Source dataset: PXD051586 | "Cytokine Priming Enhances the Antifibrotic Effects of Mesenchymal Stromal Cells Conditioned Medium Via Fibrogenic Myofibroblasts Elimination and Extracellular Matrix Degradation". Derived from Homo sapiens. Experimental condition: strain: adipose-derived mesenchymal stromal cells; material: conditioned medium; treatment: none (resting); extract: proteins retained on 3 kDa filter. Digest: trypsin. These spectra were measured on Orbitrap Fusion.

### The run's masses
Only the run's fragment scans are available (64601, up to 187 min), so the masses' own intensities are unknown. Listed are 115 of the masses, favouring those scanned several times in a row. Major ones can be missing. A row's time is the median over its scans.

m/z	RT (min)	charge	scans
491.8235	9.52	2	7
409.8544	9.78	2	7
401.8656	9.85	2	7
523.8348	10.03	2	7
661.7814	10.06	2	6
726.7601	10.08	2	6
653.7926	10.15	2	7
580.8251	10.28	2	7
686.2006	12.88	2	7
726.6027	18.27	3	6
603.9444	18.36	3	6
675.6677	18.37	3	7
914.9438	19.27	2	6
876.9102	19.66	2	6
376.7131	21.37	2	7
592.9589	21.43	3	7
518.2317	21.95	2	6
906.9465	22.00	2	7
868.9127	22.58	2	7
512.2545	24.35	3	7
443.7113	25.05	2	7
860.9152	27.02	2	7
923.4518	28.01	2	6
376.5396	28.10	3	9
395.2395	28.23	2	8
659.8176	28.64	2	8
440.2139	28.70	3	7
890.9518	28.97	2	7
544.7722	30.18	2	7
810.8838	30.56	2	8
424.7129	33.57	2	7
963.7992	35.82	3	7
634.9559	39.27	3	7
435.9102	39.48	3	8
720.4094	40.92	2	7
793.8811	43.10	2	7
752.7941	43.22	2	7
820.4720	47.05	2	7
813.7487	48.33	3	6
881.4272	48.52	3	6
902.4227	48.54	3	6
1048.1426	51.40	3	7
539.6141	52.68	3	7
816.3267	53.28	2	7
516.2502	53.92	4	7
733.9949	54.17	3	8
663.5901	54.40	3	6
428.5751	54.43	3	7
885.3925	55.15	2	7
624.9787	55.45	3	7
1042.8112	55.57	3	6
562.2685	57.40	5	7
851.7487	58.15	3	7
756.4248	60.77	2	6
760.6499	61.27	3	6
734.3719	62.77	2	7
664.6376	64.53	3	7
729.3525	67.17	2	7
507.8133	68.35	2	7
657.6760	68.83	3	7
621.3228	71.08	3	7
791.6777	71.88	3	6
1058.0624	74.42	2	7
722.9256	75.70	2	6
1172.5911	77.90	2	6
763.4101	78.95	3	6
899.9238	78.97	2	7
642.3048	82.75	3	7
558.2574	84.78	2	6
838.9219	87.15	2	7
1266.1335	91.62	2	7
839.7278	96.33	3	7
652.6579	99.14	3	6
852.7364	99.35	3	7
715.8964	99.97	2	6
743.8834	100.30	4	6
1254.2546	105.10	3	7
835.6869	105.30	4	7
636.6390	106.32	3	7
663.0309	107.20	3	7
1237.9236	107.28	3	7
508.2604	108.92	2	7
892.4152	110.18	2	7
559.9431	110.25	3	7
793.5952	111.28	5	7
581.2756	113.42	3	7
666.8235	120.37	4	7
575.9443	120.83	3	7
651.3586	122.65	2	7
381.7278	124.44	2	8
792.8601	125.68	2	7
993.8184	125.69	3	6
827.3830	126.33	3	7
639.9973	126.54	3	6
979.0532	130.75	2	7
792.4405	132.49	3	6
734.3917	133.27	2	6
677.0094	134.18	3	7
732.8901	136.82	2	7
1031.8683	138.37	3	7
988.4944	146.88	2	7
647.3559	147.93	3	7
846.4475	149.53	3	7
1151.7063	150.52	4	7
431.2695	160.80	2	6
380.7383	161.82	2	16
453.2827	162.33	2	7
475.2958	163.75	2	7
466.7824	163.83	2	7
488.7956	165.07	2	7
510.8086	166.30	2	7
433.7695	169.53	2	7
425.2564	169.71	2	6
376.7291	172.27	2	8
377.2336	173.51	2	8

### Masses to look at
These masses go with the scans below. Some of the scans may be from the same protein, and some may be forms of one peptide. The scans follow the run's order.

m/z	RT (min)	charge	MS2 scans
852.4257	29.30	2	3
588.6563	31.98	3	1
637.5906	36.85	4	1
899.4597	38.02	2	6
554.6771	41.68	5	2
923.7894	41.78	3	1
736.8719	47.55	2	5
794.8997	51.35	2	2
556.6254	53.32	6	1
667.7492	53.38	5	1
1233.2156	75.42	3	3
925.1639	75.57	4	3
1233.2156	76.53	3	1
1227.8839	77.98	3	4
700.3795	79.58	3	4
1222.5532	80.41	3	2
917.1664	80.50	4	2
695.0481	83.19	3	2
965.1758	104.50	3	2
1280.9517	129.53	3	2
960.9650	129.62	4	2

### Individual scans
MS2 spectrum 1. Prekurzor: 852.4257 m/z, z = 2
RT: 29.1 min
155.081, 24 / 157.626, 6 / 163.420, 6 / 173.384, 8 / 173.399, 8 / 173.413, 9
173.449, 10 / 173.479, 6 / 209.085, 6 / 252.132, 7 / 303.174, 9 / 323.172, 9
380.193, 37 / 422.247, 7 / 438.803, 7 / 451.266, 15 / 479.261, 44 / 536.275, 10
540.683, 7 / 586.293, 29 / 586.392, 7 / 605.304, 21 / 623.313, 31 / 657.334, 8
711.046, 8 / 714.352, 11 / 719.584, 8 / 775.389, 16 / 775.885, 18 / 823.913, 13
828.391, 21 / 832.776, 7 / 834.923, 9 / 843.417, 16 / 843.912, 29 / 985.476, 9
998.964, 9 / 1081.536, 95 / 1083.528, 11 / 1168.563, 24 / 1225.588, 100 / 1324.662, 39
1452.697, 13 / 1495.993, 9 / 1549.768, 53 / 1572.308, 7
Interpretation: GPPGAVGSPGVNGAPGEAGR, 99%
Protein: Collagen alpha-2(I) chain (COL1A2, P08123)
Peak annotations:
155.081, 24 "b2" / 157.626, 6 "none" / 163.420, 6 "none" / 173.384, 8 "none" / 173.399, 8 "none" / 173.413, 9 "none"
173.449, 10 "none" / 173.479, 6 "none" / 209.085, 6 "none" / 252.132, 7 "b3" / 303.174, 9 "y3" / 323.172, 9 "int PPGA"
380.193, 37 "b5" / 422.247, 7 "none" / 438.803, 7 "none" / 451.266, 15 "a6" / 479.261, 44 "b6" / 536.275, 10 "b7"
540.683, 7 "none" / 586.293, 29 "y6" / 586.392, 7 "none" / 605.304, 21 "b8-H2O" / 623.313, 31 "b8" / 657.334, 8 "y7"
711.046, 8 "none" / 714.352, 11 "y8" / 719.584, 8 "none" / 775.389, 16 "y18++" / 775.885, 18 "y18++ isotope" / 823.913, 13 "y19++"
828.391, 21 "y9" / 832.776, 7 "none" / 834.923, 9 "none" / 843.417, 16 "parent-H2O++" / 843.912, 29 "parent-NH3++" / 985.476, 9 "none"
998.964, 9 "none" / 1081.536, 95 "y12" / 1083.528, 11 "none" / 1168.563, 24 "y13" / 1225.588, 100 "y14" / 1324.662, 39 "y15"
1452.697, 13 "y17" / 1495.993, 9 "none" / 1549.768, 53 "y18" / 1572.308, 7 "none"

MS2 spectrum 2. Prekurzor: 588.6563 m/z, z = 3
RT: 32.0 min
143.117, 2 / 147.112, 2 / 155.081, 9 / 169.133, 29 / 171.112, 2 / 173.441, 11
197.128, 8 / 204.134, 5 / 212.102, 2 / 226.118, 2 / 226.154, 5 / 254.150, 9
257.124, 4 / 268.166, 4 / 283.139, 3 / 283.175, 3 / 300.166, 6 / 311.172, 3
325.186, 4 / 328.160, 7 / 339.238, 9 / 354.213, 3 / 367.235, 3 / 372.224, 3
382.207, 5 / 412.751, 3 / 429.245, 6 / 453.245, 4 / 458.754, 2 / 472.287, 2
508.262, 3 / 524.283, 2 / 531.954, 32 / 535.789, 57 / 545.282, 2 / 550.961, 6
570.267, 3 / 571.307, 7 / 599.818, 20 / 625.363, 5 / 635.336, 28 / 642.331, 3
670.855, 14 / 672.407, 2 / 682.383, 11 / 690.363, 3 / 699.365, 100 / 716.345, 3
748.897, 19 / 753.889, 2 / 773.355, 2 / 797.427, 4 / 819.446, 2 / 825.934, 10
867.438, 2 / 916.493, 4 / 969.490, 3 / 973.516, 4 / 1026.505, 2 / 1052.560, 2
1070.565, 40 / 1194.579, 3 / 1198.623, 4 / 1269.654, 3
Interpretation: IGPVGAAGAPGPHGPVGPAGK, 99%
Protein: Collagen alpha-2(I) chain (COL1A2, P08123)
Peak annotations:
143.117, 2 "a2" / 147.112, 2 "y1" / 155.081, 9 "int GP" / 169.133, 29 "int PV-CO" / 171.112, 2 "b2" / 173.441, 11 "none"
197.128, 8 "int PV" / 204.134, 5 "y2" / 212.102, 2 "none" / 226.118, 2 "int GAP" / 226.154, 5 "none" / 254.150, 9 "int GPV"
257.124, 4 "int GAAG" / 268.166, 4 "b3" / 283.139, 3 "int GAPG" / 283.175, 3 "none" / 300.166, 6 "none" / 311.172, 3 "int GPVG"
325.186, 4 "int PVGA" / 328.160, 7 "none" / 339.238, 9 "a4" / 354.213, 3 "y4-H2O" / 367.235, 3 "b4" / 372.224, 3 "y4"
382.207, 5 "none" / 412.751, 3 "none" / 429.245, 6 "y5" / 453.245, 4 "int PVGAAG" / 458.754, 2 "y10++" / 472.287, 2 "none"
508.262, 3 "none" / 524.283, 2 "none" / 531.954, 32 "y19+++" / 535.789, 57 "y12++" / 545.282, 2 "int PHGPVG" / 550.961, 6 "y20+++"
570.267, 3 "none" / 571.307, 7 "y13++" / 599.818, 20 "y14++" / 625.363, 5 "y7" / 635.336, 28 "y15++" / 642.331, 3 "none"
670.855, 14 "y16++" / 672.407, 2 "none" / 682.383, 11 "y8" / 690.363, 3 "none" / 699.365, 100 "y17++" / 716.345, 3 "none"
748.897, 19 "y18++" / 753.889, 2 "none" / 773.355, 2 "none" / 797.427, 4 "y19++" / 819.446, 2 "y9" / 825.934, 10 "y20++"
867.438, 2 "none" / 916.493, 4 "y10" / 969.490, 3 "none" / 973.516, 4 "y11" / 1026.505, 2 "none" / 1052.560, 2 "none"
1070.565, 40 "y12" / 1194.579, 3 "none" / 1198.623, 4 "y14" / 1269.654, 3 "y15"

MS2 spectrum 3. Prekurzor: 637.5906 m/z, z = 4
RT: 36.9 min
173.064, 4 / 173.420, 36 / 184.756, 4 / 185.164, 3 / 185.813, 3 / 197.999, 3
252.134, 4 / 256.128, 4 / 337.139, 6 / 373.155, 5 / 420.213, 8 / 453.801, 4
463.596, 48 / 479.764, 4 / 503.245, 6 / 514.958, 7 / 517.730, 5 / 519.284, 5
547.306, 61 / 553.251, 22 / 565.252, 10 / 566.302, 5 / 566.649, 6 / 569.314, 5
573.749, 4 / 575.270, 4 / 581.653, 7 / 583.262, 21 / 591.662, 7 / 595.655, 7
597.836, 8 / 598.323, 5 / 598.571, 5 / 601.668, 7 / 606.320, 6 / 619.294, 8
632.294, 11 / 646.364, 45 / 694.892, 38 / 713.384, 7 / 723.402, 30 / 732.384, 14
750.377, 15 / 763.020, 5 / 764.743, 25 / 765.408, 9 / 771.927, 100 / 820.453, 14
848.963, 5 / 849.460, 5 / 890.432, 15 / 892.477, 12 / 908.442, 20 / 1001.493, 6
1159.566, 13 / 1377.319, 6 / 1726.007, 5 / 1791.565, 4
Interpretation: TGPPGPSGISGPPGPPGPAGKEGLRGPR, 90%
Protein: Collagen alpha-2(I) chain (COL1A2, P08123)
Peak annotations:
173.064, 4 "none" / 173.420, 36 "none" / 184.756, 4 "none" / 185.164, 3 "none" / 185.813, 3 "none" / 197.999, 3 "none"
252.134, 4 "int GPP" / 256.128, 4 "b3" / 337.139, 6 "none" / 373.155, 5 "none" / 420.213, 8 "none" / 453.801, 4 "none"
463.596, 48 "y14+++" / 479.764, 4 "none" / 503.245, 6 "none" / 514.958, 7 "y16+++" / 517.730, 5 "none" / 519.284, 5 "none"
547.306, 61 "y17+++" / 553.251, 22 "none" / 565.252, 10 "none" / 566.302, 5 "y18+++" / 566.649, 6 "none" / 569.314, 5 "none"
573.749, 4 "none" / 575.270, 4 "none" / 581.653, 7 "none" / 583.262, 21 "none" / 591.662, 7 "none" / 595.655, 7 "none"
597.836, 8 "y12++" / 598.323, 5 "none" / 598.571, 5 "none" / 601.668, 7 "none" / 606.320, 6 "none" / 619.294, 8 "none"
632.294, 11 "none" / 646.364, 45 "y13++" / 694.892, 38 "y14++" / 713.384, 7 "y23+++" / 723.402, 30 "y15++" / 732.384, 14 "y24+++"
750.377, 15 "none" / 763.020, 5 "none" / 764.743, 25 "y25+++" / 765.408, 9 "none" / 771.927, 100 "y16++" / 820.453, 14 "y17++"
848.963, 5 "y18++" / 849.460, 5 "y18++ isotope" / 890.432, 15 "b11-H2O" / 892.477, 12 "y19++" / 908.442, 20 "b11" / 1001.493, 6 "none"
1159.566, 13 "b14" / 1377.319, 6 "none" / 1726.007, 5 "none" / 1791.565, 4 "none"

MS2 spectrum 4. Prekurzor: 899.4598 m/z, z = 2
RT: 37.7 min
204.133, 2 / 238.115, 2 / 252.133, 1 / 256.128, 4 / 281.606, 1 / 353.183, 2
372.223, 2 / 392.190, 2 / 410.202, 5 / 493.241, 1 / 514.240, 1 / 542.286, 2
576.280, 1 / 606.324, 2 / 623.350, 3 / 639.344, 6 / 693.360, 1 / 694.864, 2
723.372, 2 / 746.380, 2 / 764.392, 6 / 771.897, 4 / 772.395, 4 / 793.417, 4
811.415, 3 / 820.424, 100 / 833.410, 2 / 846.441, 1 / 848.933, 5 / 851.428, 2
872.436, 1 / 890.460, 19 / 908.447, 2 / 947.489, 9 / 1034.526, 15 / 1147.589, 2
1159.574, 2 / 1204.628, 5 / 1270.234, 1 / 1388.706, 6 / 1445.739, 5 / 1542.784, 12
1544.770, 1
Relative to scan 3, the neutral mass is about 749.43 Da lighter. Shared peaks include that scan's b3, b11 and b14.
Interpretation: TGPPGPSGISGPPGPP[Oxidation]GPAGK, 70%
Protein: Collagen alpha-2(I) chain (COL1A2, P08123), if the peptide is right
Peak annotations:
204.133, 2 "y2" / 238.115, 2 "b3-H2O" / 252.133, 1 "int GPP" / 256.128, 4 "b3" / 281.606, 1 "none" / 353.183, 2 "b4"
372.223, 2 "y4" / 392.190, 2 "b5-H2O" / 410.202, 5 "b5" / 493.241, 1 "int PPGPSG" / 514.240, 1 "none" / 542.286, 2 "y6"
576.280, 1 "b7-H2O" / 606.324, 2 "none" / 623.350, 3 "none" / 639.344, 6 "y7" / 693.360, 1 "none" / 694.864, 2 "y16++"
723.372, 2 "y17++" / 746.380, 2 "b9-H2O" / 764.392, 6 "b9" / 771.897, 4 "y18++" / 772.395, 4 "y18++ isotope" / 793.417, 4 "y9"
811.415, 3 "y19-H2O++" / 820.424, 100 "y19++" / 833.410, 2 "b10-H2O" / 846.441, 1 "none" / 848.933, 5 "y20++" / 851.428, 2 "b10"
872.436, 1 "none" / 890.460, 19 "y10" / 908.447, 2 "b11" / 947.489, 9 "y11" / 1034.526, 15 "y12" / 1147.589, 2 "y13"
1159.574, 2 "b14" / 1204.628, 5 "y14" / 1270.234, 1 "none" / 1388.706, 6 "y16" / 1445.739, 5 "y17" / 1542.784, 12 "y18"
1544.770, 1 "none"

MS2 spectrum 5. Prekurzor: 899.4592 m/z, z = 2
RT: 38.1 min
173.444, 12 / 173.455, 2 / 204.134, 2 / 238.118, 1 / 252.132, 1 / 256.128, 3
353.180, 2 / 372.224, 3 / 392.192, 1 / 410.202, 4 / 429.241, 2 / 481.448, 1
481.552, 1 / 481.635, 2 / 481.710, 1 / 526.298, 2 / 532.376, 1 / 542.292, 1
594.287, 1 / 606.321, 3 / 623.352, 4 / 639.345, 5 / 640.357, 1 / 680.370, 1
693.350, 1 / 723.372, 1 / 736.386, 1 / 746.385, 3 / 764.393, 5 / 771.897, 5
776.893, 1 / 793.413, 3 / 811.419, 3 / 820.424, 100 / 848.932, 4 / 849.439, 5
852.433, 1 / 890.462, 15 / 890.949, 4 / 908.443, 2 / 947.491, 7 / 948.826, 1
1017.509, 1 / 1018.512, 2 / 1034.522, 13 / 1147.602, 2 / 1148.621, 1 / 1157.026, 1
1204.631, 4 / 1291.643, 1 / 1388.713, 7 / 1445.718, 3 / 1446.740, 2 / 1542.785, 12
Interpretation: TGPPGPSGISGPP[Oxidation]GPPGPAGK, 85%; TGPPGPSGISGPPGPP[Oxidation]GPAGK, 5%
Same sequence; the site is what is uncertain.
Protein: Collagen alpha-2(I) chain (COL1A2, P08123)
Peak annotations, assuming the first:
173.444, 12 "none" / 173.455, 2 "none" / 204.134, 2 "y2" / 238.118, 1 "b3-H2O" / 252.132, 1 "int GPP" / 256.128, 3 "b3"
353.180, 2 "b4" / 372.224, 3 "y4" / 392.192, 1 "b5-H2O" / 410.202, 4 "b5" / 429.241, 2 "y5" / 481.448, 1 "none"
481.552, 1 "none" / 481.635, 2 "none" / 481.710, 1 "none" / 526.298, 2 "y6" / 532.376, 1 "none" / 542.292, 1 "none"
594.287, 1 "b7" / 606.321, 3 "y7-NH3" / 623.352, 4 "y7" / 639.345, 5 "none" / 640.357, 1 "none" / 680.370, 1 "y8"
693.350, 1 "none" / 723.372, 1 "y17++" / 736.386, 1 "none" / 746.385, 3 "b9-H2O" / 764.393, 5 "b9" / 771.897, 5 "y18++"
776.893, 1 "none" / 793.413, 3 "y9" / 811.419, 3 "y19-H2O++" / 820.424, 100 "y19++" / 848.932, 4 "y20++" / 849.439, 5 "y20++ isotope"
852.433, 1 "none" / 890.462, 15 "y10" / 890.949, 4 "parent-NH3++" / 908.443, 2 "b11" / 947.491, 7 "y11" / 948.826, 1 "none"
1017.509, 1 "none" / 1018.512, 2 "none" / 1034.522, 13 "y12" / 1147.602, 2 "y13" / 1148.621, 1 "none" / 1157.026, 1 "none"
1204.631, 4 "y14" / 1291.643, 1 "none" / 1388.713, 7 "y16" / 1445.718, 3 "none" / 1446.740, 2 "none" / 1542.785, 12 "y18"

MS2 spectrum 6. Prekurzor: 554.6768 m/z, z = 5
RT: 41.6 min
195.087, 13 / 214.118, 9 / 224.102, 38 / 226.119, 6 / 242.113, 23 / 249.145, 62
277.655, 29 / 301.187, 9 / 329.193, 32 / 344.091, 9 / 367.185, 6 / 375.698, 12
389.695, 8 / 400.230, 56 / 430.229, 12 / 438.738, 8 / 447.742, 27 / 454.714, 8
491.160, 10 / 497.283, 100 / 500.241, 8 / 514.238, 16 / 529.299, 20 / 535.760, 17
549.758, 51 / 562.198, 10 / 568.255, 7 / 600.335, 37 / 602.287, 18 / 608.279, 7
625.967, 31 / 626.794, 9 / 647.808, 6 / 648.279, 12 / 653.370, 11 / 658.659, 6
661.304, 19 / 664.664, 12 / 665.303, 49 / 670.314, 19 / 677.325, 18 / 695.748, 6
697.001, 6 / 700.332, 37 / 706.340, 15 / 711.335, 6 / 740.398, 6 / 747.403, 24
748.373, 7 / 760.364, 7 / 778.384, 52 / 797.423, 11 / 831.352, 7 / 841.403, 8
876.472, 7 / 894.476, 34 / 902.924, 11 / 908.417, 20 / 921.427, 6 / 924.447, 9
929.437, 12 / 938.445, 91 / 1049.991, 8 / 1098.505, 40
Interpretation: GHN[Deamidated]GLQGLPGIAGHHGDQGAPGSVGPAGPR, 85%
Protein: Collagen alpha-2(I) chain (COL1A2, P08123)
Peak annotations:
195.087, 13 "b2" / 214.118, 9 "none" / 224.102, 38 "int PGS-H2O" / 226.119, 6 "int GAP" / 242.113, 23 "int PGS" / 249.145, 62 "y5++"
277.655, 29 "y6++" / 301.187, 9 "none" / 329.193, 32 "y3" / 344.091, 9 "none" / 367.185, 6 "none" / 375.698, 12 "none"
389.695, 8 "b8++" / 400.230, 56 "y4" / 430.229, 12 "none" / 438.738, 8 "y10-H2O++" / 447.742, 27 "y10++" / 454.714, 8 "none"
491.160, 10 "none" / 497.283, 100 "y5" / 500.241, 8 "none" / 514.238, 16 "none" / 529.299, 20 "none" / 535.760, 17 "none"
549.758, 51 "none" / 562.198, 10 "none" / 568.255, 7 "none" / 600.335, 37 "none" / 602.287, 18 "b19+++" / 608.279, 7 "b6"
625.967, 31 "b20+++" / 626.794, 9 "none" / 647.808, 6 "none" / 648.279, 12 "b7-NH3" / 653.370, 11 "y7" / 658.659, 6 "none"
661.304, 19 "none" / 664.664, 12 "y22+++" / 665.303, 49 "b7" / 670.314, 19 "none" / 677.325, 18 "b22+++" / 695.748, 6 "none"
697.001, 6 "none" / 700.332, 37 "none" / 706.340, 15 "b23+++" / 711.335, 6 "none" / 740.398, 6 "y8" / 747.403, 24 "none"
748.373, 7 "none" / 760.364, 7 "none" / 778.384, 52 "b8" / 797.423, 11 "y9" / 831.352, 7 "none" / 841.403, 8 "none"
876.472, 7 "y10-H2O" / 894.476, 34 "y10" / 902.924, 11 "b19++" / 908.417, 20 "none" / 921.427, 6 "none" / 924.447, 9 "none"
929.437, 12 "b20-H2O++" / 938.445, 91 "b20++" / 1049.991, 8 "b23-H2O++" / 1098.505, 40 "none"

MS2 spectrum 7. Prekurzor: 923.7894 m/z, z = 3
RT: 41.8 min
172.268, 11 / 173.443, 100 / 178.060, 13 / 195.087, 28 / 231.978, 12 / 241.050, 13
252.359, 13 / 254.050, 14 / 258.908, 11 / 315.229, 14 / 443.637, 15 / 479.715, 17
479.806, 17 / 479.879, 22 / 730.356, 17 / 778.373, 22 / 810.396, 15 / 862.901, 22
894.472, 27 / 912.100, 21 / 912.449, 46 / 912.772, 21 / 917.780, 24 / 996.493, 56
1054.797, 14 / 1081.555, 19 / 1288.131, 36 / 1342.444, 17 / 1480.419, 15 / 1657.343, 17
Same neutral mass as scan 6, in a different charge state and at about the same time. Recurring here: scan 6's b2, b8 and y10.
Interpretation: GHN[Deamidated]GLQGLPGIAGHHGDQGAPGSVGPAGPR, 55%
Protein: Collagen alpha-2(I) chain (COL1A2, P08123), if the peptide is right
Peak annotations:
172.268, 11 "none" / 173.443, 100 "none" / 178.060, 13 "none" / 195.087, 28 "b2" / 231.978, 12 "none" / 241.050, 13 "none"
252.359, 13 "none" / 254.050, 14 "none" / 258.908, 11 "none" / 315.229, 14 "none" / 443.637, 15 "none" / 479.715, 17 "none"
479.806, 17 "none" / 479.879, 22 "none" / 730.356, 17 "y16++" / 778.373, 22 "b8" / 810.396, 15 "b17++" / 862.901, 22 "y19++"
894.472, 27 "y10" / 912.100, 21 "none" / 912.449, 46 "none" / 912.772, 21 "none" / 917.780, 24 "parent-H2O+++" / 996.493, 56 "y22++"
1054.797, 14 "none" / 1081.555, 19 "y24++" / 1288.131, 36 "y28++" / 1342.444, 17 "none" / 1480.419, 15 "none" / 1657.343, 17 "none"

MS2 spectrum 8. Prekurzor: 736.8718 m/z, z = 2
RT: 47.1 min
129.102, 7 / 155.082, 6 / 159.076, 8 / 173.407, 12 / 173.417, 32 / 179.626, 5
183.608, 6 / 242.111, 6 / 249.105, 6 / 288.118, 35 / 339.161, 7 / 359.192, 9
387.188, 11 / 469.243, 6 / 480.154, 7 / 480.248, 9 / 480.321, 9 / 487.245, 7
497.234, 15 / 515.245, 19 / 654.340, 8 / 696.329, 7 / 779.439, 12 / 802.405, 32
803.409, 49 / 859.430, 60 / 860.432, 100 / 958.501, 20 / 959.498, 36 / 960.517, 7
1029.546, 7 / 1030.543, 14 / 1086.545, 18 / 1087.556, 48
Interpretation: TGEVGAVGPPGFAGEK, 90%
Protein: Collagen alpha-2(I) chain (COL1A2, P08123)
Peak annotations:
129.102, 7 "y1-H2O" / 155.082, 6 "none" / 159.076, 8 "b2" / 173.407, 12 "none" / 173.417, 32 "none" / 179.626, 5 "none"
183.608, 6 "none" / 242.111, 6 "none" / 249.105, 6 "none" / 288.118, 35 "b3" / 339.161, 7 "none" / 359.192, 9 "a4"
387.188, 11 "b4" / 469.243, 6 "none" / 480.154, 7 "none" / 480.248, 9 "none" / 480.321, 9 "none" / 487.245, 7 "none"
497.234, 15 "b6-H2O" / 515.245, 19 "b6" / 654.340, 8 "none" / 696.329, 7 "none" / 779.439, 12 "none" / 802.405, 32 "y8"
803.409, 49 "none" / 859.430, 60 "y9" / 860.432, 100 "none" / 958.501, 20 "y10" / 959.498, 36 "none" / 960.517, 7 "none"
1029.546, 7 "y11" / 1030.543, 14 "none" / 1086.545, 18 "y12" / 1087.556, 48 "none"

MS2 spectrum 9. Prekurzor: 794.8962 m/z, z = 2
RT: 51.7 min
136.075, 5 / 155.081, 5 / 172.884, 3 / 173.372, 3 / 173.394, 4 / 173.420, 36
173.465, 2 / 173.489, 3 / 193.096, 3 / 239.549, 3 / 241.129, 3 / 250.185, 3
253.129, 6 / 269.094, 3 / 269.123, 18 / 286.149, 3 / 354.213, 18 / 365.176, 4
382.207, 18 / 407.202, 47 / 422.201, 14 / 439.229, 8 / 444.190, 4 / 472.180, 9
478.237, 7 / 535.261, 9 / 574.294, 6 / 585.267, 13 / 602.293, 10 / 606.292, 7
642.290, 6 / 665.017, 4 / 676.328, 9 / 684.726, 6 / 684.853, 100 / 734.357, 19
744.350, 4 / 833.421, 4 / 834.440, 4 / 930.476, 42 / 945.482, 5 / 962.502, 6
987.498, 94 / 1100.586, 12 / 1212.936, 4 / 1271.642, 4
Interpretation: GYPGNIGPVGAAGAPGPH, 99%
Protein: Collagen alpha-2(I) chain (COL1A2, P08123)
Peak annotations:
136.075, 5 "imm(Y)" / 155.081, 5 "int PG" / 172.884, 3 "none" / 173.372, 3 "none" / 173.394, 4 "none" / 173.420, 36 "none"
173.465, 2 "none" / 173.489, 3 "none" / 193.096, 3 "a2" / 239.549, 3 "none" / 241.129, 3 "none" / 250.185, 3 "none"
253.129, 6 "y2" / 269.094, 3 "none" / 269.123, 18 "int PGN" / 286.149, 3 "none" / 354.213, 18 "none" / 365.176, 4 "none"
382.207, 18 "int PGNI" / 407.202, 47 "y4" / 422.201, 14 "none" / 439.229, 8 "int PGNIG" / 444.190, 4 "none" / 472.180, 9 "b5-NH3"
478.237, 7 "y5" / 535.261, 9 "y6" / 574.294, 6 "a6" / 585.267, 13 "b6-NH3" / 602.293, 10 "b6" / 606.292, 7 "y7"
642.290, 6 "b7-NH3" / 665.017, 4 "none" / 676.328, 9 "none" / 684.726, 6 "none" / 684.853, 100 "y16++" / 734.357, 19 "y9"
744.350, 4 "none" / 833.421, 4 "y10" / 834.440, 4 "none" / 930.476, 42 "y11" / 945.482, 5 "none" / 962.502, 6 "none"
987.498, 94 "y12" / 1100.586, 12 "y13" / 1212.936, 4 "none" / 1271.642, 4 "y15"

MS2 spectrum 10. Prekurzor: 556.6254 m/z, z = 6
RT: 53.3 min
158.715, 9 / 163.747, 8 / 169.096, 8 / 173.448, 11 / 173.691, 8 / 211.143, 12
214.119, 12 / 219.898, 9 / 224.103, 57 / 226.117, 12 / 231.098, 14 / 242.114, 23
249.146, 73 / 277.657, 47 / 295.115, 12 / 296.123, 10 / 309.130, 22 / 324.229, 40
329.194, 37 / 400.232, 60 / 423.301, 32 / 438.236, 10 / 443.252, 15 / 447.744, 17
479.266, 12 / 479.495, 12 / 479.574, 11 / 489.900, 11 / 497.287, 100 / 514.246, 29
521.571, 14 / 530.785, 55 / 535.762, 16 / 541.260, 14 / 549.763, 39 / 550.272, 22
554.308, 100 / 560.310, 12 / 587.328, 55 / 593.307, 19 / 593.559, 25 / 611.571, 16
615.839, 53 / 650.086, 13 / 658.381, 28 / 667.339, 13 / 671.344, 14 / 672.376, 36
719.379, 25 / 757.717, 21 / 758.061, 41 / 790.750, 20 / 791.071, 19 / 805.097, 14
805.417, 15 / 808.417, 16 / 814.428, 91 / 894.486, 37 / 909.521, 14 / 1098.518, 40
Against scan 6, the neutral mass is about 565.36 Da heavier. The peaks in common include scan 6's y3, y4, y5, y5++, y6++, y10 and y10++. Moved by the same mass, divided by the ion's charge: scan 6's b8++ to 672.38 (b14++ here), b19+++ to 790.75 (b25+++ here), b20+++ to 814.43 (b26+++ here).
Interpretation: GLPGLKGHN[Deamidated]GLQGLPGIAGHHGDQGAPGSVGPAGPR, 75%
Protein: Collagen alpha-2(I) chain (COL1A2, P08123), if the peptide is right
Peak annotations:
158.715, 9 "none" / 163.747, 8 "none" / 169.096, 8 "int AP" / 173.448, 11 "none" / 173.691, 8 "none" / 211.143, 12 "none"
214.119, 12 "none" / 219.898, 9 "none" / 224.103, 57 "int PGS-H2O" / 226.117, 12 "none" / 231.098, 14 "none" / 242.114, 23 "int PGS"
249.146, 73 "y5++" / 277.657, 47 "y6++" / 295.115, 12 "none" / 296.123, 10 "none" / 309.130, 22 "none" / 324.229, 40 "none"
329.194, 37 "y3" / 400.232, 60 "y4" / 423.301, 32 "none" / 438.236, 10 "b9++" / 443.252, 15 "none" / 447.744, 17 "y10++"
479.266, 12 "none" / 479.495, 12 "none" / 479.574, 11 "none" / 489.900, 11 "none" / 497.287, 100 "y5" / 514.246, 29 "none"
521.571, 14 "none" / 530.785, 55 "none" / 535.762, 16 "none" / 541.260, 14 "none" / 549.763, 39 "none" / 550.272, 22 "none"
554.308, 100 "y6" / 560.310, 12 "none" / 587.328, 55 "b12++" / 593.307, 19 "none" / 593.559, 25 "none" / 611.571, 16 "none"
615.839, 53 "b13++" / 650.086, 13 "none" / 658.381, 28 "none" / 667.339, 13 "none" / 671.344, 14 "none" / 672.376, 36 "b14++"
719.379, 25 "none" / 757.717, 21 "none" / 758.061, 41 "none" / 790.750, 20 "b25+++" / 791.071, 19 "none" / 805.097, 14 "none"
805.417, 15 "none" / 808.417, 16 "none" / 814.428, 91 "b26+++" / 894.486, 37 "y10" / 909.521, 14 "none" / 1098.518, 40 "none"

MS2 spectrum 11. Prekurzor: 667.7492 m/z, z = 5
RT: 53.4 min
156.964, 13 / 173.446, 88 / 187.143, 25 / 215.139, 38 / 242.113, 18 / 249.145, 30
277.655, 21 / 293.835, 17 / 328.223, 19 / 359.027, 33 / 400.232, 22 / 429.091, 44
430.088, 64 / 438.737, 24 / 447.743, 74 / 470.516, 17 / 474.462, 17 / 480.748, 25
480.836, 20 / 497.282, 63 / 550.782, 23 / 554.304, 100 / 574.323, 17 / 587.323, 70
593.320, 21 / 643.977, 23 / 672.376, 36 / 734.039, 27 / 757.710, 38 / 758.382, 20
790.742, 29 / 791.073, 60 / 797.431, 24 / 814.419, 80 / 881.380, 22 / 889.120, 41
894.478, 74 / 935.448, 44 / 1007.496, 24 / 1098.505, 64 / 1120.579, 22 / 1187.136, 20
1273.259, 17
Interpretation: GLPGLKGHN[Deamidated]GLQGLPGIAGHHGDQGAPGSVGPAGPR, 50%
Protein: Collagen alpha-2(I) chain (COL1A2, P08123), if the peptide is right
Peak annotations:
156.964, 13 "none" / 173.446, 88 "none" / 187.143, 25 "none" / 215.139, 38 "none" / 242.113, 18 "int PGS" / 249.145, 30 "y5++"
277.655, 21 "y6++" / 293.835, 17 "none" / 328.223, 19 "none" / 359.027, 33 "none" / 400.232, 22 "y4" / 429.091, 44 "none"
430.088, 64 "none" / 438.737, 24 "y10-H2O++" / 447.743, 74 "y10++" / 470.516, 17 "none" / 474.462, 17 "none" / 480.748, 25 "none"
480.836, 20 "none" / 497.282, 63 "y5" / 550.782, 23 "none" / 554.304, 100 "y6" / 574.323, 17 "none" / 587.323, 70 "b12++"
593.320, 21 "none" / 643.977, 23 "none" / 672.376, 36 "b14++" / 734.039, 27 "none" / 757.710, 38 "none" / 758.382, 20 "none"
790.742, 29 "b25+++" / 791.073, 60 "b25+++ isotope" / 797.431, 24 "y9" / 814.419, 80 "b26+++" / 881.380, 22 "none" / 889.120, 41 "none"
894.478, 74 "y10" / 935.448, 44 "none" / 1007.496, 24 "none" / 1098.505, 64 "none" / 1120.579, 22 "none" / 1187.136, 20 "none"
1273.259, 17 "none"

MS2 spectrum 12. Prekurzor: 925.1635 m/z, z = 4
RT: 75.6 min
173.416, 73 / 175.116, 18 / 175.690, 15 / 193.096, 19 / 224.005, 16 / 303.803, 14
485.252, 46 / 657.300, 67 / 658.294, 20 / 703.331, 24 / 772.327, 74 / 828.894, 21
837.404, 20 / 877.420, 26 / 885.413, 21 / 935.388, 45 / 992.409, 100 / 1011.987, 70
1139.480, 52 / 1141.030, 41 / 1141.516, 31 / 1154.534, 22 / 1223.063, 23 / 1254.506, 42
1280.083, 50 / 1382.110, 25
Interpretation: GPQGHQGPAGPP[Oxidation]GPPGPPGPP[Oxidation]GVSGGGYDFGYDGDFYR, 25%
Protein: Collagen alpha-2(I) chain (COL1A2, P08123), if the peptide is right
Peak annotations:
173.416, 73 "none" / 175.116, 18 "y1" / 175.690, 15 "none" / 193.096, 19 "none" / 224.005, 16 "none" / 303.803, 14 "none"
485.252, 46 "y3" / 657.300, 67 "y5" / 658.294, 20 "none" / 703.331, 24 "b16++" / 772.327, 74 "y6" / 828.894, 21 "b19++"
837.404, 20 "none" / 877.420, 26 "b20++" / 885.413, 21 "none" / 935.388, 45 "y7" / 992.409, 100 "y8" / 1011.987, 70 "b23++"
1139.480, 52 "y9" / 1141.030, 41 "b27++" / 1141.516, 31 "none" / 1154.534, 22 "b13" / 1223.063, 23 "none" / 1254.506, 42 "y10"
1280.083, 50 "b29++" / 1382.110, 25 "b31++"

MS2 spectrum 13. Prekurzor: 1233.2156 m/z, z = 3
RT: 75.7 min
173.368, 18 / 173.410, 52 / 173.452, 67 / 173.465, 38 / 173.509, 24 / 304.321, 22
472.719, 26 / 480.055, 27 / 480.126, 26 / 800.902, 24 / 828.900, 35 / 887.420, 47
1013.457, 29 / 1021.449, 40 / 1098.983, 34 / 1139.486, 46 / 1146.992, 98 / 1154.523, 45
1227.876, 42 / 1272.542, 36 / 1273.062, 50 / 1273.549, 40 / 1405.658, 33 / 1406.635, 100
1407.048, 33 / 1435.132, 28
Interpretation: GPQGHQGPAGPP[Oxidation]GPPGPPGPP[Oxidation]GVSGGGYDFGYDGDFYR, 30%
Protein: Collagen alpha-2(I) chain (COL1A2, P08123), if the peptide is right
Peak annotations:
173.368, 18 "none" / 173.410, 52 "none" / 173.452, 67 "none" / 173.465, 38 "none" / 173.509, 24 "none" / 304.321, 22 "none"
472.719, 26 "none" / 480.055, 27 "none" / 480.126, 26 "none" / 800.902, 24 "none" / 828.900, 35 "b19++" / 887.420, 47 "b10"
1013.457, 29 "none" / 1021.449, 40 "y19++" / 1098.983, 34 "none" / 1139.486, 46 "y9" / 1146.992, 98 "y22++" / 1154.523, 45 "b13"
1227.876, 42 "none" / 1272.542, 36 "y25++" / 1273.062, 50 "none" / 1273.549, 40 "none" / 1405.658, 33 "b16" / 1406.635, 100 "none"
1407.048, 33 "none" / 1435.132, 28 "none"

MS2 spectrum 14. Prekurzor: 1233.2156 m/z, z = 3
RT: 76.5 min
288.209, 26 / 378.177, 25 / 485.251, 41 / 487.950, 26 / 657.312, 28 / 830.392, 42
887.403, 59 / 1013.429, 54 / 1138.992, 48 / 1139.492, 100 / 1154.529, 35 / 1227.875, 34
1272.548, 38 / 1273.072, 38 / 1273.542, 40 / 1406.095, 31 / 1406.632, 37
Interpretation: GPQGHQGPAGPP[Oxidation]GPP[Oxidation]GPPGPPGVSGGGYDFGYDGDFYR, 30%
Protein: Collagen alpha-2(I) chain (COL1A2, P08123), if the peptide is right
Peak annotations:
288.209, 26 "none" / 378.177, 25 "none" / 485.251, 41 "y3" / 487.950, 26 "none" / 657.312, 28 "none" / 830.392, 42 "b9"
887.403, 59 "b10" / 1013.429, 54 "y19++" / 1138.992, 48 "y22++" / 1139.492, 100 "y9" / 1154.529, 35 "b13" / 1227.875, 34 "none"
1272.548, 38 "y25++" / 1273.072, 38 "none" / 1273.542, 40 "none" / 1406.095, 31 "y28++" / 1406.632, 37 "none"

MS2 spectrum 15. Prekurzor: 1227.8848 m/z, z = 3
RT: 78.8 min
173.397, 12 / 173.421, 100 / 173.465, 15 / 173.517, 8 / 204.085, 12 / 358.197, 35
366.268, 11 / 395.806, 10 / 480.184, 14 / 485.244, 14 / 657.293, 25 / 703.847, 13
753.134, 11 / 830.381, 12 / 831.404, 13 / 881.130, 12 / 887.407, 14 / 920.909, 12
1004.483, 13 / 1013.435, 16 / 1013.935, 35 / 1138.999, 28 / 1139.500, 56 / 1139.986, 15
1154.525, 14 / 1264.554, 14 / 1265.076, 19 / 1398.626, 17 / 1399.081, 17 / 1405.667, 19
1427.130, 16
Interpretation: GPQGHQGPAGPP[Oxidation]GPPGPPGPPGVSGGGYDFGYDGDFYR, 35%
Protein: Collagen alpha-2(I) chain (COL1A2, P08123), if the peptide is right
Peak annotations:
173.397, 12 "none" / 173.421, 100 "none" / 173.465, 15 "none" / 173.517, 8 "none" / 204.085, 12 "none" / 358.197, 35 "none"
366.268, 11 "none" / 395.806, 10 "none" / 480.184, 14 "none" / 485.244, 14 "y3" / 657.293, 25 "y5" / 703.847, 13 "none"
753.134, 11 "none" / 830.381, 12 "b9" / 831.404, 13 "none" / 881.130, 12 "none" / 887.407, 14 "b10" / 920.909, 12 "none"
1004.483, 13 "none" / 1013.435, 16 "y19++" / 1013.935, 35 "y19++ isotope" / 1138.999, 28 "y22++" / 1139.500, 56 "y9" / 1139.986, 15 "none"
1154.525, 14 "b13" / 1264.554, 14 "y25++" / 1265.076, 19 "none" / 1398.626, 17 "none" / 1399.081, 17 "none" / 1405.667, 19 "b16"
1427.130, 16 "none"

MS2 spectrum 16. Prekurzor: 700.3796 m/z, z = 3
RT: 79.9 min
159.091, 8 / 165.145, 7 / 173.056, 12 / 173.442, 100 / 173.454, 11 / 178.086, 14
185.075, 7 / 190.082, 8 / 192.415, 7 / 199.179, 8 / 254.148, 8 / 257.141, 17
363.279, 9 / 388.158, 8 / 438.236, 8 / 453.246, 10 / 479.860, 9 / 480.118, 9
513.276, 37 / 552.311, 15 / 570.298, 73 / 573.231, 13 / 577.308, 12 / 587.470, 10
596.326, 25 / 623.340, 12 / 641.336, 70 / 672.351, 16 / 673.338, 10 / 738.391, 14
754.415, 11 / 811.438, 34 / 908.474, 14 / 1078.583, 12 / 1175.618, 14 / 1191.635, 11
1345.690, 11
Interpretation: GLPGVAGAVGEP[Oxidation]GPLGIAGPP[Oxidation]GAR, 35%
Protein: Collagen alpha-2(I) chain (COL1A2, P08123), if the peptide is right
Peak annotations:
159.091, 8 "none" / 165.145, 7 "none" / 173.056, 12 "none" / 173.442, 100 "none" / 173.454, 11 "none" / 178.086, 14 "none"
185.075, 7 "none" / 190.082, 8 "none" / 192.415, 7 "none" / 199.179, 8 "none" / 254.148, 8 "int PGV" / 257.141, 17 "y5++"
363.279, 9 "none" / 388.158, 8 "none" / 438.236, 8 "none" / 453.246, 10 "int PGVAGA" / 479.860, 9 "none" / 480.118, 9 "none"
513.276, 37 "y5" / 552.311, 15 "b7" / 570.298, 73 "y6" / 573.231, 13 "none" / 577.308, 12 "none" / 587.470, 10 "none"
596.326, 25 "y13++" / 623.340, 12 "b8" / 641.336, 70 "y7" / 672.351, 16 "none" / 673.338, 10 "none" / 738.391, 14 "none"
754.415, 11 "y8" / 811.438, 34 "y9" / 908.474, 14 "b11" / 1078.583, 12 "y12" / 1175.618, 14 "b14" / 1191.635, 11 "y13"
1345.690, 11 "b16"

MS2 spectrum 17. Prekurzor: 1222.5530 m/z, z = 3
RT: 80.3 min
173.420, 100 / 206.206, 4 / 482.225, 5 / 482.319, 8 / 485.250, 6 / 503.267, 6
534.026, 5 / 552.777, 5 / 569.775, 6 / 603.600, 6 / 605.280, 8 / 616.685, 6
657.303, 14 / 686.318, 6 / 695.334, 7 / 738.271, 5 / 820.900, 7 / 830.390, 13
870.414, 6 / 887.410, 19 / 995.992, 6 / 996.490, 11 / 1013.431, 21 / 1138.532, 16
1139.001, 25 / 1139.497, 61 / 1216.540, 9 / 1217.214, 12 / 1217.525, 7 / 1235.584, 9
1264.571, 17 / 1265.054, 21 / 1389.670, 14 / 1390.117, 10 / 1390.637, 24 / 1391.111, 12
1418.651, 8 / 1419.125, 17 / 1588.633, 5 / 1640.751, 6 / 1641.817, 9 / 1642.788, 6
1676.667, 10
Interpretation: GPQGHQGPAGPPGPPGPPGPPGVSGGGYDFGYDGDFYR, 90%
Protein: Collagen alpha-2(I) chain (COL1A2, P08123)
Peak annotations:
173.420, 100 "none" / 206.206, 4 "none" / 482.225, 5 "none" / 482.319, 8 "none" / 485.250, 6 "y3" / 503.267, 6 "none"
534.026, 5 "none" / 552.777, 5 "none" / 569.775, 6 "b13++" / 603.600, 6 "none" / 605.280, 8 "b6" / 616.685, 6 "none"
657.303, 14 "y5" / 686.318, 6 "b16-H2O++" / 695.334, 7 "b16++" / 738.271, 5 "none" / 820.900, 7 "b19++" / 830.390, 13 "b9"
870.414, 6 "none" / 887.410, 19 "b10" / 995.992, 6 "b23++" / 996.490, 11 "b23++ isotope" / 1013.431, 21 "y19++" / 1138.532, 16 "b13"
1139.001, 25 "y22++" / 1139.497, 61 "y9" / 1216.540, 9 "parent-H2O+++" / 1217.214, 12 "none" / 1217.525, 7 "none" / 1235.584, 9 "b14"
1264.571, 17 "y25++" / 1265.054, 21 "none" / 1389.670, 14 "b16" / 1390.117, 10 "y28++" / 1390.637, 24 "none" / 1391.111, 12 "none"
1418.651, 8 "y29++" / 1419.125, 17 "none" / 1588.633, 5 "y14" / 1640.751, 6 "none" / 1641.817, 9 "none" / 1642.788, 6 "none"
1676.667, 10 "none"

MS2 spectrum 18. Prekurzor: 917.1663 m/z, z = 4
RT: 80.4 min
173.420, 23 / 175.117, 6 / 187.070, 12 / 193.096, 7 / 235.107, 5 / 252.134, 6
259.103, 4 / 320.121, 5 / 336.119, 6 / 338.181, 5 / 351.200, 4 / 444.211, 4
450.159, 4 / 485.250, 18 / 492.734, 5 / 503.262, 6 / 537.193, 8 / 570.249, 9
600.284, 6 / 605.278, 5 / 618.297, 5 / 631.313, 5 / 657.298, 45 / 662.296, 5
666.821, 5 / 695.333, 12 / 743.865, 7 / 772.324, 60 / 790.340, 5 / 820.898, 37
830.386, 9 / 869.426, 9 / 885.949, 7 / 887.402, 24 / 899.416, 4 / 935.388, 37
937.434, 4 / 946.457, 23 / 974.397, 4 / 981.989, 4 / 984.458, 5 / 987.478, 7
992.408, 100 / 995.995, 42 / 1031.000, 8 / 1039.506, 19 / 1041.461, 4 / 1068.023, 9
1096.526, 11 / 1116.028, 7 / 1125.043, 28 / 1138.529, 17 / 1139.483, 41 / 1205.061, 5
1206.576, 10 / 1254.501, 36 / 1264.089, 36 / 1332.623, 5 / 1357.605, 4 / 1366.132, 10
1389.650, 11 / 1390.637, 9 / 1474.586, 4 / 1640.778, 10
Same neutral mass as scan 17, in a different charge state and at about the same time. Shared peaks include that scan's b13, b16, b16++, b19++, b23++, y3, y5 and y9.
Interpretation: GPQGHQGPAGPPGPPGPPGPPGVSGGGYDFGYDGDFYR, 98%
Protein: Collagen alpha-2(I) chain (COL1A2, P08123)
Peak annotations:
173.420, 23 "none" / 175.117, 6 "y1" / 187.070, 12 "none" / 193.096, 7 "none" / 235.107, 5 "none" / 252.134, 6 "int GPP"
259.103, 4 "int SGGG" / 320.121, 5 "int DFG" / 336.119, 6 "int GYD" / 338.181, 5 "y2" / 351.200, 4 "int PPGV" / 444.211, 4 "b10++"
450.159, 4 "none" / 485.250, 18 "y3" / 492.734, 5 "b11++" / 503.262, 6 "int PPGPPG" / 537.193, 8 "none" / 570.249, 9 "y9++"
600.284, 6 "y4" / 605.278, 5 "b6" / 618.297, 5 "b14++" / 631.313, 5 "none" / 657.298, 45 "y5" / 662.296, 5 "b7"
666.821, 5 "b15++" / 695.333, 12 "b16++" / 743.865, 7 "b17++" / 772.324, 60 "y6" / 790.340, 5 "none" / 820.898, 37 "b19++"
830.386, 9 "b9" / 869.426, 9 "b20++" / 885.949, 7 "none" / 887.402, 24 "b10" / 899.416, 4 "none" / 935.388, 37 "y7"
937.434, 4 "none" / 946.457, 23 "b22++" / 974.397, 4 "y8-H2O" / 981.989, 4 "none" / 984.458, 5 "b11" / 987.478, 7 "b23-NH3++"
992.408, 100 "y8" / 995.995, 42 "b23++" / 1031.000, 8 "b24-NH3++" / 1039.506, 19 "b24++" / 1041.461, 4 "none" / 1068.023, 9 "b25++"
1096.526, 11 "b26++" / 1116.028, 7 "b27-H2O++" / 1125.043, 28 "b27++" / 1138.529, 17 "b13" / 1139.483, 41 "y9" / 1205.061, 5 "none"
1206.576, 10 "b28++" / 1254.501, 36 "y10" / 1264.089, 36 "b29++" / 1332.623, 5 "b15" / 1357.605, 4 "b31-NH3++" / 1366.132, 10 "b31++"
1389.650, 11 "b16" / 1390.637, 9 "none" / 1474.586, 4 "y12" / 1640.778, 10 "b19"

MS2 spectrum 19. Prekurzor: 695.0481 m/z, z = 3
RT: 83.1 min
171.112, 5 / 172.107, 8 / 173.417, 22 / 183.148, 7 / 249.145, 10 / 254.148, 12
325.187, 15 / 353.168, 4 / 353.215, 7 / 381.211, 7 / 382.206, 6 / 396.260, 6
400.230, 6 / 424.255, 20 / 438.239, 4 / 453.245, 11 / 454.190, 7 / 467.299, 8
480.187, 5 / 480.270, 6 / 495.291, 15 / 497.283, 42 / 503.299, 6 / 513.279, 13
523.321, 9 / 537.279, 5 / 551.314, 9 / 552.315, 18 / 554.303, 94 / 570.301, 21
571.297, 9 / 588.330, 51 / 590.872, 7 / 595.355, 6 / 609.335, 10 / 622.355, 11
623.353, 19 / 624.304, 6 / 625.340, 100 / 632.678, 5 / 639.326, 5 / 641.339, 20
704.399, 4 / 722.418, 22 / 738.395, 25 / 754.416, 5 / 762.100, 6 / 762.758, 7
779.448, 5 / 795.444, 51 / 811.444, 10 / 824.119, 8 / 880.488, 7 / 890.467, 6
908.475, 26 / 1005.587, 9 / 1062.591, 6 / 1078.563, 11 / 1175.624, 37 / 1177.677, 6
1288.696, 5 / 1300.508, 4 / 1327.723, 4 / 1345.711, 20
Interpretation: GLPGVAGAVGEP[Oxidation]GPLGIAGPPGAR, 90%
Protein: Collagen alpha-2(I) chain (COL1A2, P08123)
Peak annotations:
171.112, 5 "b2" / 172.107, 8 "none" / 173.417, 22 "none" / 183.148, 7 "none" / 249.145, 10 "y5++" / 254.148, 12 "int PGV"
325.187, 15 "b4" / 353.168, 4 "none" / 353.215, 7 "none" / 381.211, 7 "int P[Oxidation]GPL" / 382.206, 6 "int PGVAG" / 396.260, 6 "a5"
400.230, 6 "y4" / 424.255, 20 "b5" / 438.239, 4 "none" / 453.245, 11 "int PGVAGA" / 454.190, 7 "none" / 467.299, 8 "a6"
480.187, 5 "none" / 480.270, 6 "none" / 495.291, 15 "b6" / 497.283, 42 "y5" / 503.299, 6 "y11++" / 513.279, 13 "none"
523.321, 9 "none" / 537.279, 5 "y6-NH3" / 551.314, 9 "none" / 552.315, 18 "b7" / 554.303, 94 "y6" / 570.301, 21 "none"
571.297, 9 "none" / 588.330, 51 "y13++" / 590.872, 7 "none" / 595.355, 6 "a8" / 609.335, 10 "none" / 622.355, 11 "none"
623.353, 19 "b8" / 624.304, 6 "none" / 625.340, 100 "y7" / 632.678, 5 "none" / 639.326, 5 "none" / 641.339, 20 "none"
704.399, 4 "b9-H2O" / 722.418, 22 "b9" / 738.395, 25 "none" / 754.416, 5 "none" / 762.100, 6 "none" / 762.758, 7 "none"
779.448, 5 "b10" / 795.444, 51 "y9" / 811.444, 10 "none" / 824.119, 8 "none" / 880.488, 7 "a11" / 890.467, 6 "b11-H2O"
908.475, 26 "b11" / 1005.587, 9 "y11" / 1062.591, 6 "y12" / 1078.563, 11 "b13" / 1175.624, 37 "b14" / 1177.677, 6 "none"
1288.696, 5 "b15" / 1300.508, 4 "none" / 1327.723, 4 "b16-H2O" / 1345.711, 20 "b16"

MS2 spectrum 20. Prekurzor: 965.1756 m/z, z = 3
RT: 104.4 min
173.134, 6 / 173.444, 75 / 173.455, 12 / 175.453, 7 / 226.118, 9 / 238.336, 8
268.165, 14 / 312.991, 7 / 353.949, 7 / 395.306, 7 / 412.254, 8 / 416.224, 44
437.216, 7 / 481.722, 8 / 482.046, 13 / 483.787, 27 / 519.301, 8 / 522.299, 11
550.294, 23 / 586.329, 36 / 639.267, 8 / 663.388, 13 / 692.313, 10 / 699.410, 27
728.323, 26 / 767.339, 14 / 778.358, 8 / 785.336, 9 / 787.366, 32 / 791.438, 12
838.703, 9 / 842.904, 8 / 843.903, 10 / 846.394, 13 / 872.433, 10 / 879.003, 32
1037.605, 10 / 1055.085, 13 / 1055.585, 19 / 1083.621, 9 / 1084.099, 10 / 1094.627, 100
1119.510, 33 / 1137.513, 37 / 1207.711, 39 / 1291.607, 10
Interpretation: GPSGEAGTAGPPGTPGPQGLLGAPGILGLPGSR, 90%
Protein: Collagen alpha-2(I) chain (COL1A2, P08123)
Peak annotations:
173.134, 6 "none" / 173.444, 75 "none" / 173.455, 12 "none" / 175.453, 7 "none" / 226.118, 9 "int PQ" / 238.336, 8 "none"
268.165, 14 "int PGI" / 312.991, 7 "none" / 353.949, 7 "none" / 395.306, 7 "none" / 412.254, 8 "int QGLL" / 416.224, 44 "y4"
437.216, 7 "int PGPQG" / 481.722, 8 "none" / 482.046, 13 "none" / 483.787, 27 "y10++" / 519.301, 8 "y11++" / 522.299, 11 "none"
550.294, 23 "int PGPQGL" / 586.329, 36 "y6" / 639.267, 8 "b8-H2O" / 663.388, 13 "none" / 692.313, 10 "none" / 699.410, 27 "y7"
728.323, 26 "b9" / 767.339, 14 "b10-H2O" / 778.358, 8 "none" / 785.336, 9 "b10" / 787.366, 32 "none" / 791.438, 12 "none"
838.703, 9 "none" / 842.904, 8 "none" / 843.903, 10 "none" / 846.394, 13 "none" / 872.433, 10 "none" / 879.003, 32 "y19++"
1037.605, 10 "y11" / 1055.085, 13 "y23++" / 1055.585, 19 "y23++ isotope" / 1083.621, 9 "none" / 1084.099, 10 "none" / 1094.627, 100 "y12"
1119.510, 33 "b14-H2O" / 1137.513, 37 "b14" / 1207.711, 39 "y13" / 1291.607, 10 "none"

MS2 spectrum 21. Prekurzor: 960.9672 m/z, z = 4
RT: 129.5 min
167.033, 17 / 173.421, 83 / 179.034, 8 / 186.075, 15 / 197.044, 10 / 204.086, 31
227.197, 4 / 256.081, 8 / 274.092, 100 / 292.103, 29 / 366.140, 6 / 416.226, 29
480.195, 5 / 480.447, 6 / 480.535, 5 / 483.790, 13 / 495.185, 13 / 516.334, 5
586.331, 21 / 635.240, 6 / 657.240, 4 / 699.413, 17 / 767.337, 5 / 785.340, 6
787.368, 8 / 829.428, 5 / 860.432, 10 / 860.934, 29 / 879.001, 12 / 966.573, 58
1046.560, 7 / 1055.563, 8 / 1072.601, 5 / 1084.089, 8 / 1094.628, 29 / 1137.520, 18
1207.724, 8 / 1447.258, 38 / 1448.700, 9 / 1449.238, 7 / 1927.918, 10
Interpretation: unassigned

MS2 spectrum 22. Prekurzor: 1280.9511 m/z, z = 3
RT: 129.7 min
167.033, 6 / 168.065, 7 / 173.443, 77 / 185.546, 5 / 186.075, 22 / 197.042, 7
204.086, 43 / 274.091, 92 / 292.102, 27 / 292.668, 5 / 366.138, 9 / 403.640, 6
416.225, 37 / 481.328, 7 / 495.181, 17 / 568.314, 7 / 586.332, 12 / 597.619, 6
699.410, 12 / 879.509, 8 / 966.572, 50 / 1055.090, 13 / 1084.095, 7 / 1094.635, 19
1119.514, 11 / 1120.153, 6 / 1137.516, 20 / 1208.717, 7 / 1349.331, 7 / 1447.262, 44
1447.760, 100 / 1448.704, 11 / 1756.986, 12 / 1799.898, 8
Interpretation: no peptide assigned

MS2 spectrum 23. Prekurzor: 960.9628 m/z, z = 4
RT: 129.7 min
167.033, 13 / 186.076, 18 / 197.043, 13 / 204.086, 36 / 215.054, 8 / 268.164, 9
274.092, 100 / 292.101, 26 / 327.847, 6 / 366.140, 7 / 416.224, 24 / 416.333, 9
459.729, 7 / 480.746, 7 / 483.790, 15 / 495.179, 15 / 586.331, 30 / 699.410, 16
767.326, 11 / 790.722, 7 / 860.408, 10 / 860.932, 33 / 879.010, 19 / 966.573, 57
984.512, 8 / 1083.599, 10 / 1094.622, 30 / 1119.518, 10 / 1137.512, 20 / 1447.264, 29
Interpretation: no reliable match

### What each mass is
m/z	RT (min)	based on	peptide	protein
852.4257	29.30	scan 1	GPPGAVGSPGVNGAPGEAGR	COL1A2
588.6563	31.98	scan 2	IGPVGAAGAPGPHGPVGPAGK	COL1A2
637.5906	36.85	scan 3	TGPPGPSGISGPPGPPGPAGKEGLRGPR	COL1A2
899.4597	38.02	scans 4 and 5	TGPPGPSGISGPP[Oxidation]GPPGPAGK (site uncertain)	COL1A2
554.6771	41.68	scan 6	GHN[Deamidated]GLQGLPGIAGHHGDQGAPGSVGPAGPR	COL1A2
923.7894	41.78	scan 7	GHN[Deamidated]GLQGLPGIAGHHGDQGAPGSVGPAGPR (uncertain)	COL1A2, if the peptide is right
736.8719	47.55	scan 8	TGEVGAVGPPGFAGEK	COL1A2
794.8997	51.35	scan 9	GYPGNIGPVGAAGAPGPH	COL1A2
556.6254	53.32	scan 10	GLPGLKGHN[Deamidated]GLQGLPGIAGHHGDQGAPGSVGPAGPR (uncertain)	COL1A2, if the peptide is right
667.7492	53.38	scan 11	GLPGLKGHN[Deamidated]GLQGLPGIAGHHGDQGAPGSVGPAGPR (only a guess)	COL1A2, if the peptide is right
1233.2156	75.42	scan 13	GPQGHQGPAGPP[Oxidation]GPPGPPGPP[Oxidation]GVSGGGYDFGYDGDFYR (only a guess)	COL1A2, if the peptide is right
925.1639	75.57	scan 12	GPQGHQGPAGPP[Oxidation]GPPGPPGPP[Oxidation]GVSGGGYDFGYDGDFYR (only a guess)	COL1A2, if the peptide is right
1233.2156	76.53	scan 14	GPQGHQGPAGPP[Oxidation]GPP[Oxidation]GPPGPPGVSGGGYDFGYDGDFYR (only a guess)	COL1A2, if the peptide is right
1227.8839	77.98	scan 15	GPQGHQGPAGPP[Oxidation]GPPGPPGPPGVSGGGYDFGYDGDFYR (only a guess)	COL1A2, if the peptide is right
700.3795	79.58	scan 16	GLPGVAGAVGEP[Oxidation]GPLGIAGPP[Oxidation]GAR (only a guess)	COL1A2, if the peptide is right
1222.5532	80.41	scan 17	GPQGHQGPAGPPGPPGPPGPPGVSGGGYDFGYDGDFYR	COL1A2
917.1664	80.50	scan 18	GPQGHQGPAGPPGPPGPPGPPGVSGGGYDFGYDGDFYR	COL1A2
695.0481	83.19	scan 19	GLPGVAGAVGEP[Oxidation]GPLGIAGPPGAR	COL1A2
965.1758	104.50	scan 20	GPSGEAGTAGPPGTPGPQGLLGAPGILGLPGSR	COL1A2
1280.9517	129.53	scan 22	unknown	-
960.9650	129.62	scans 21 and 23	unknown	-

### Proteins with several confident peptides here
- Scans 1, 2, 3, 5, 6, 8, 9, 17, 18, 19 and 20: 10 peptides of Collagen alpha-2(I) chain (COL1A2, P08123). These scans cover residues 795-822, 831-879, 883-926, 949-974, 1024-1053 and 1081-1118 of its 1366 residues. Scans 4, 7, 10, 11, 12, 13, 14, 15 and 16 may belong here too.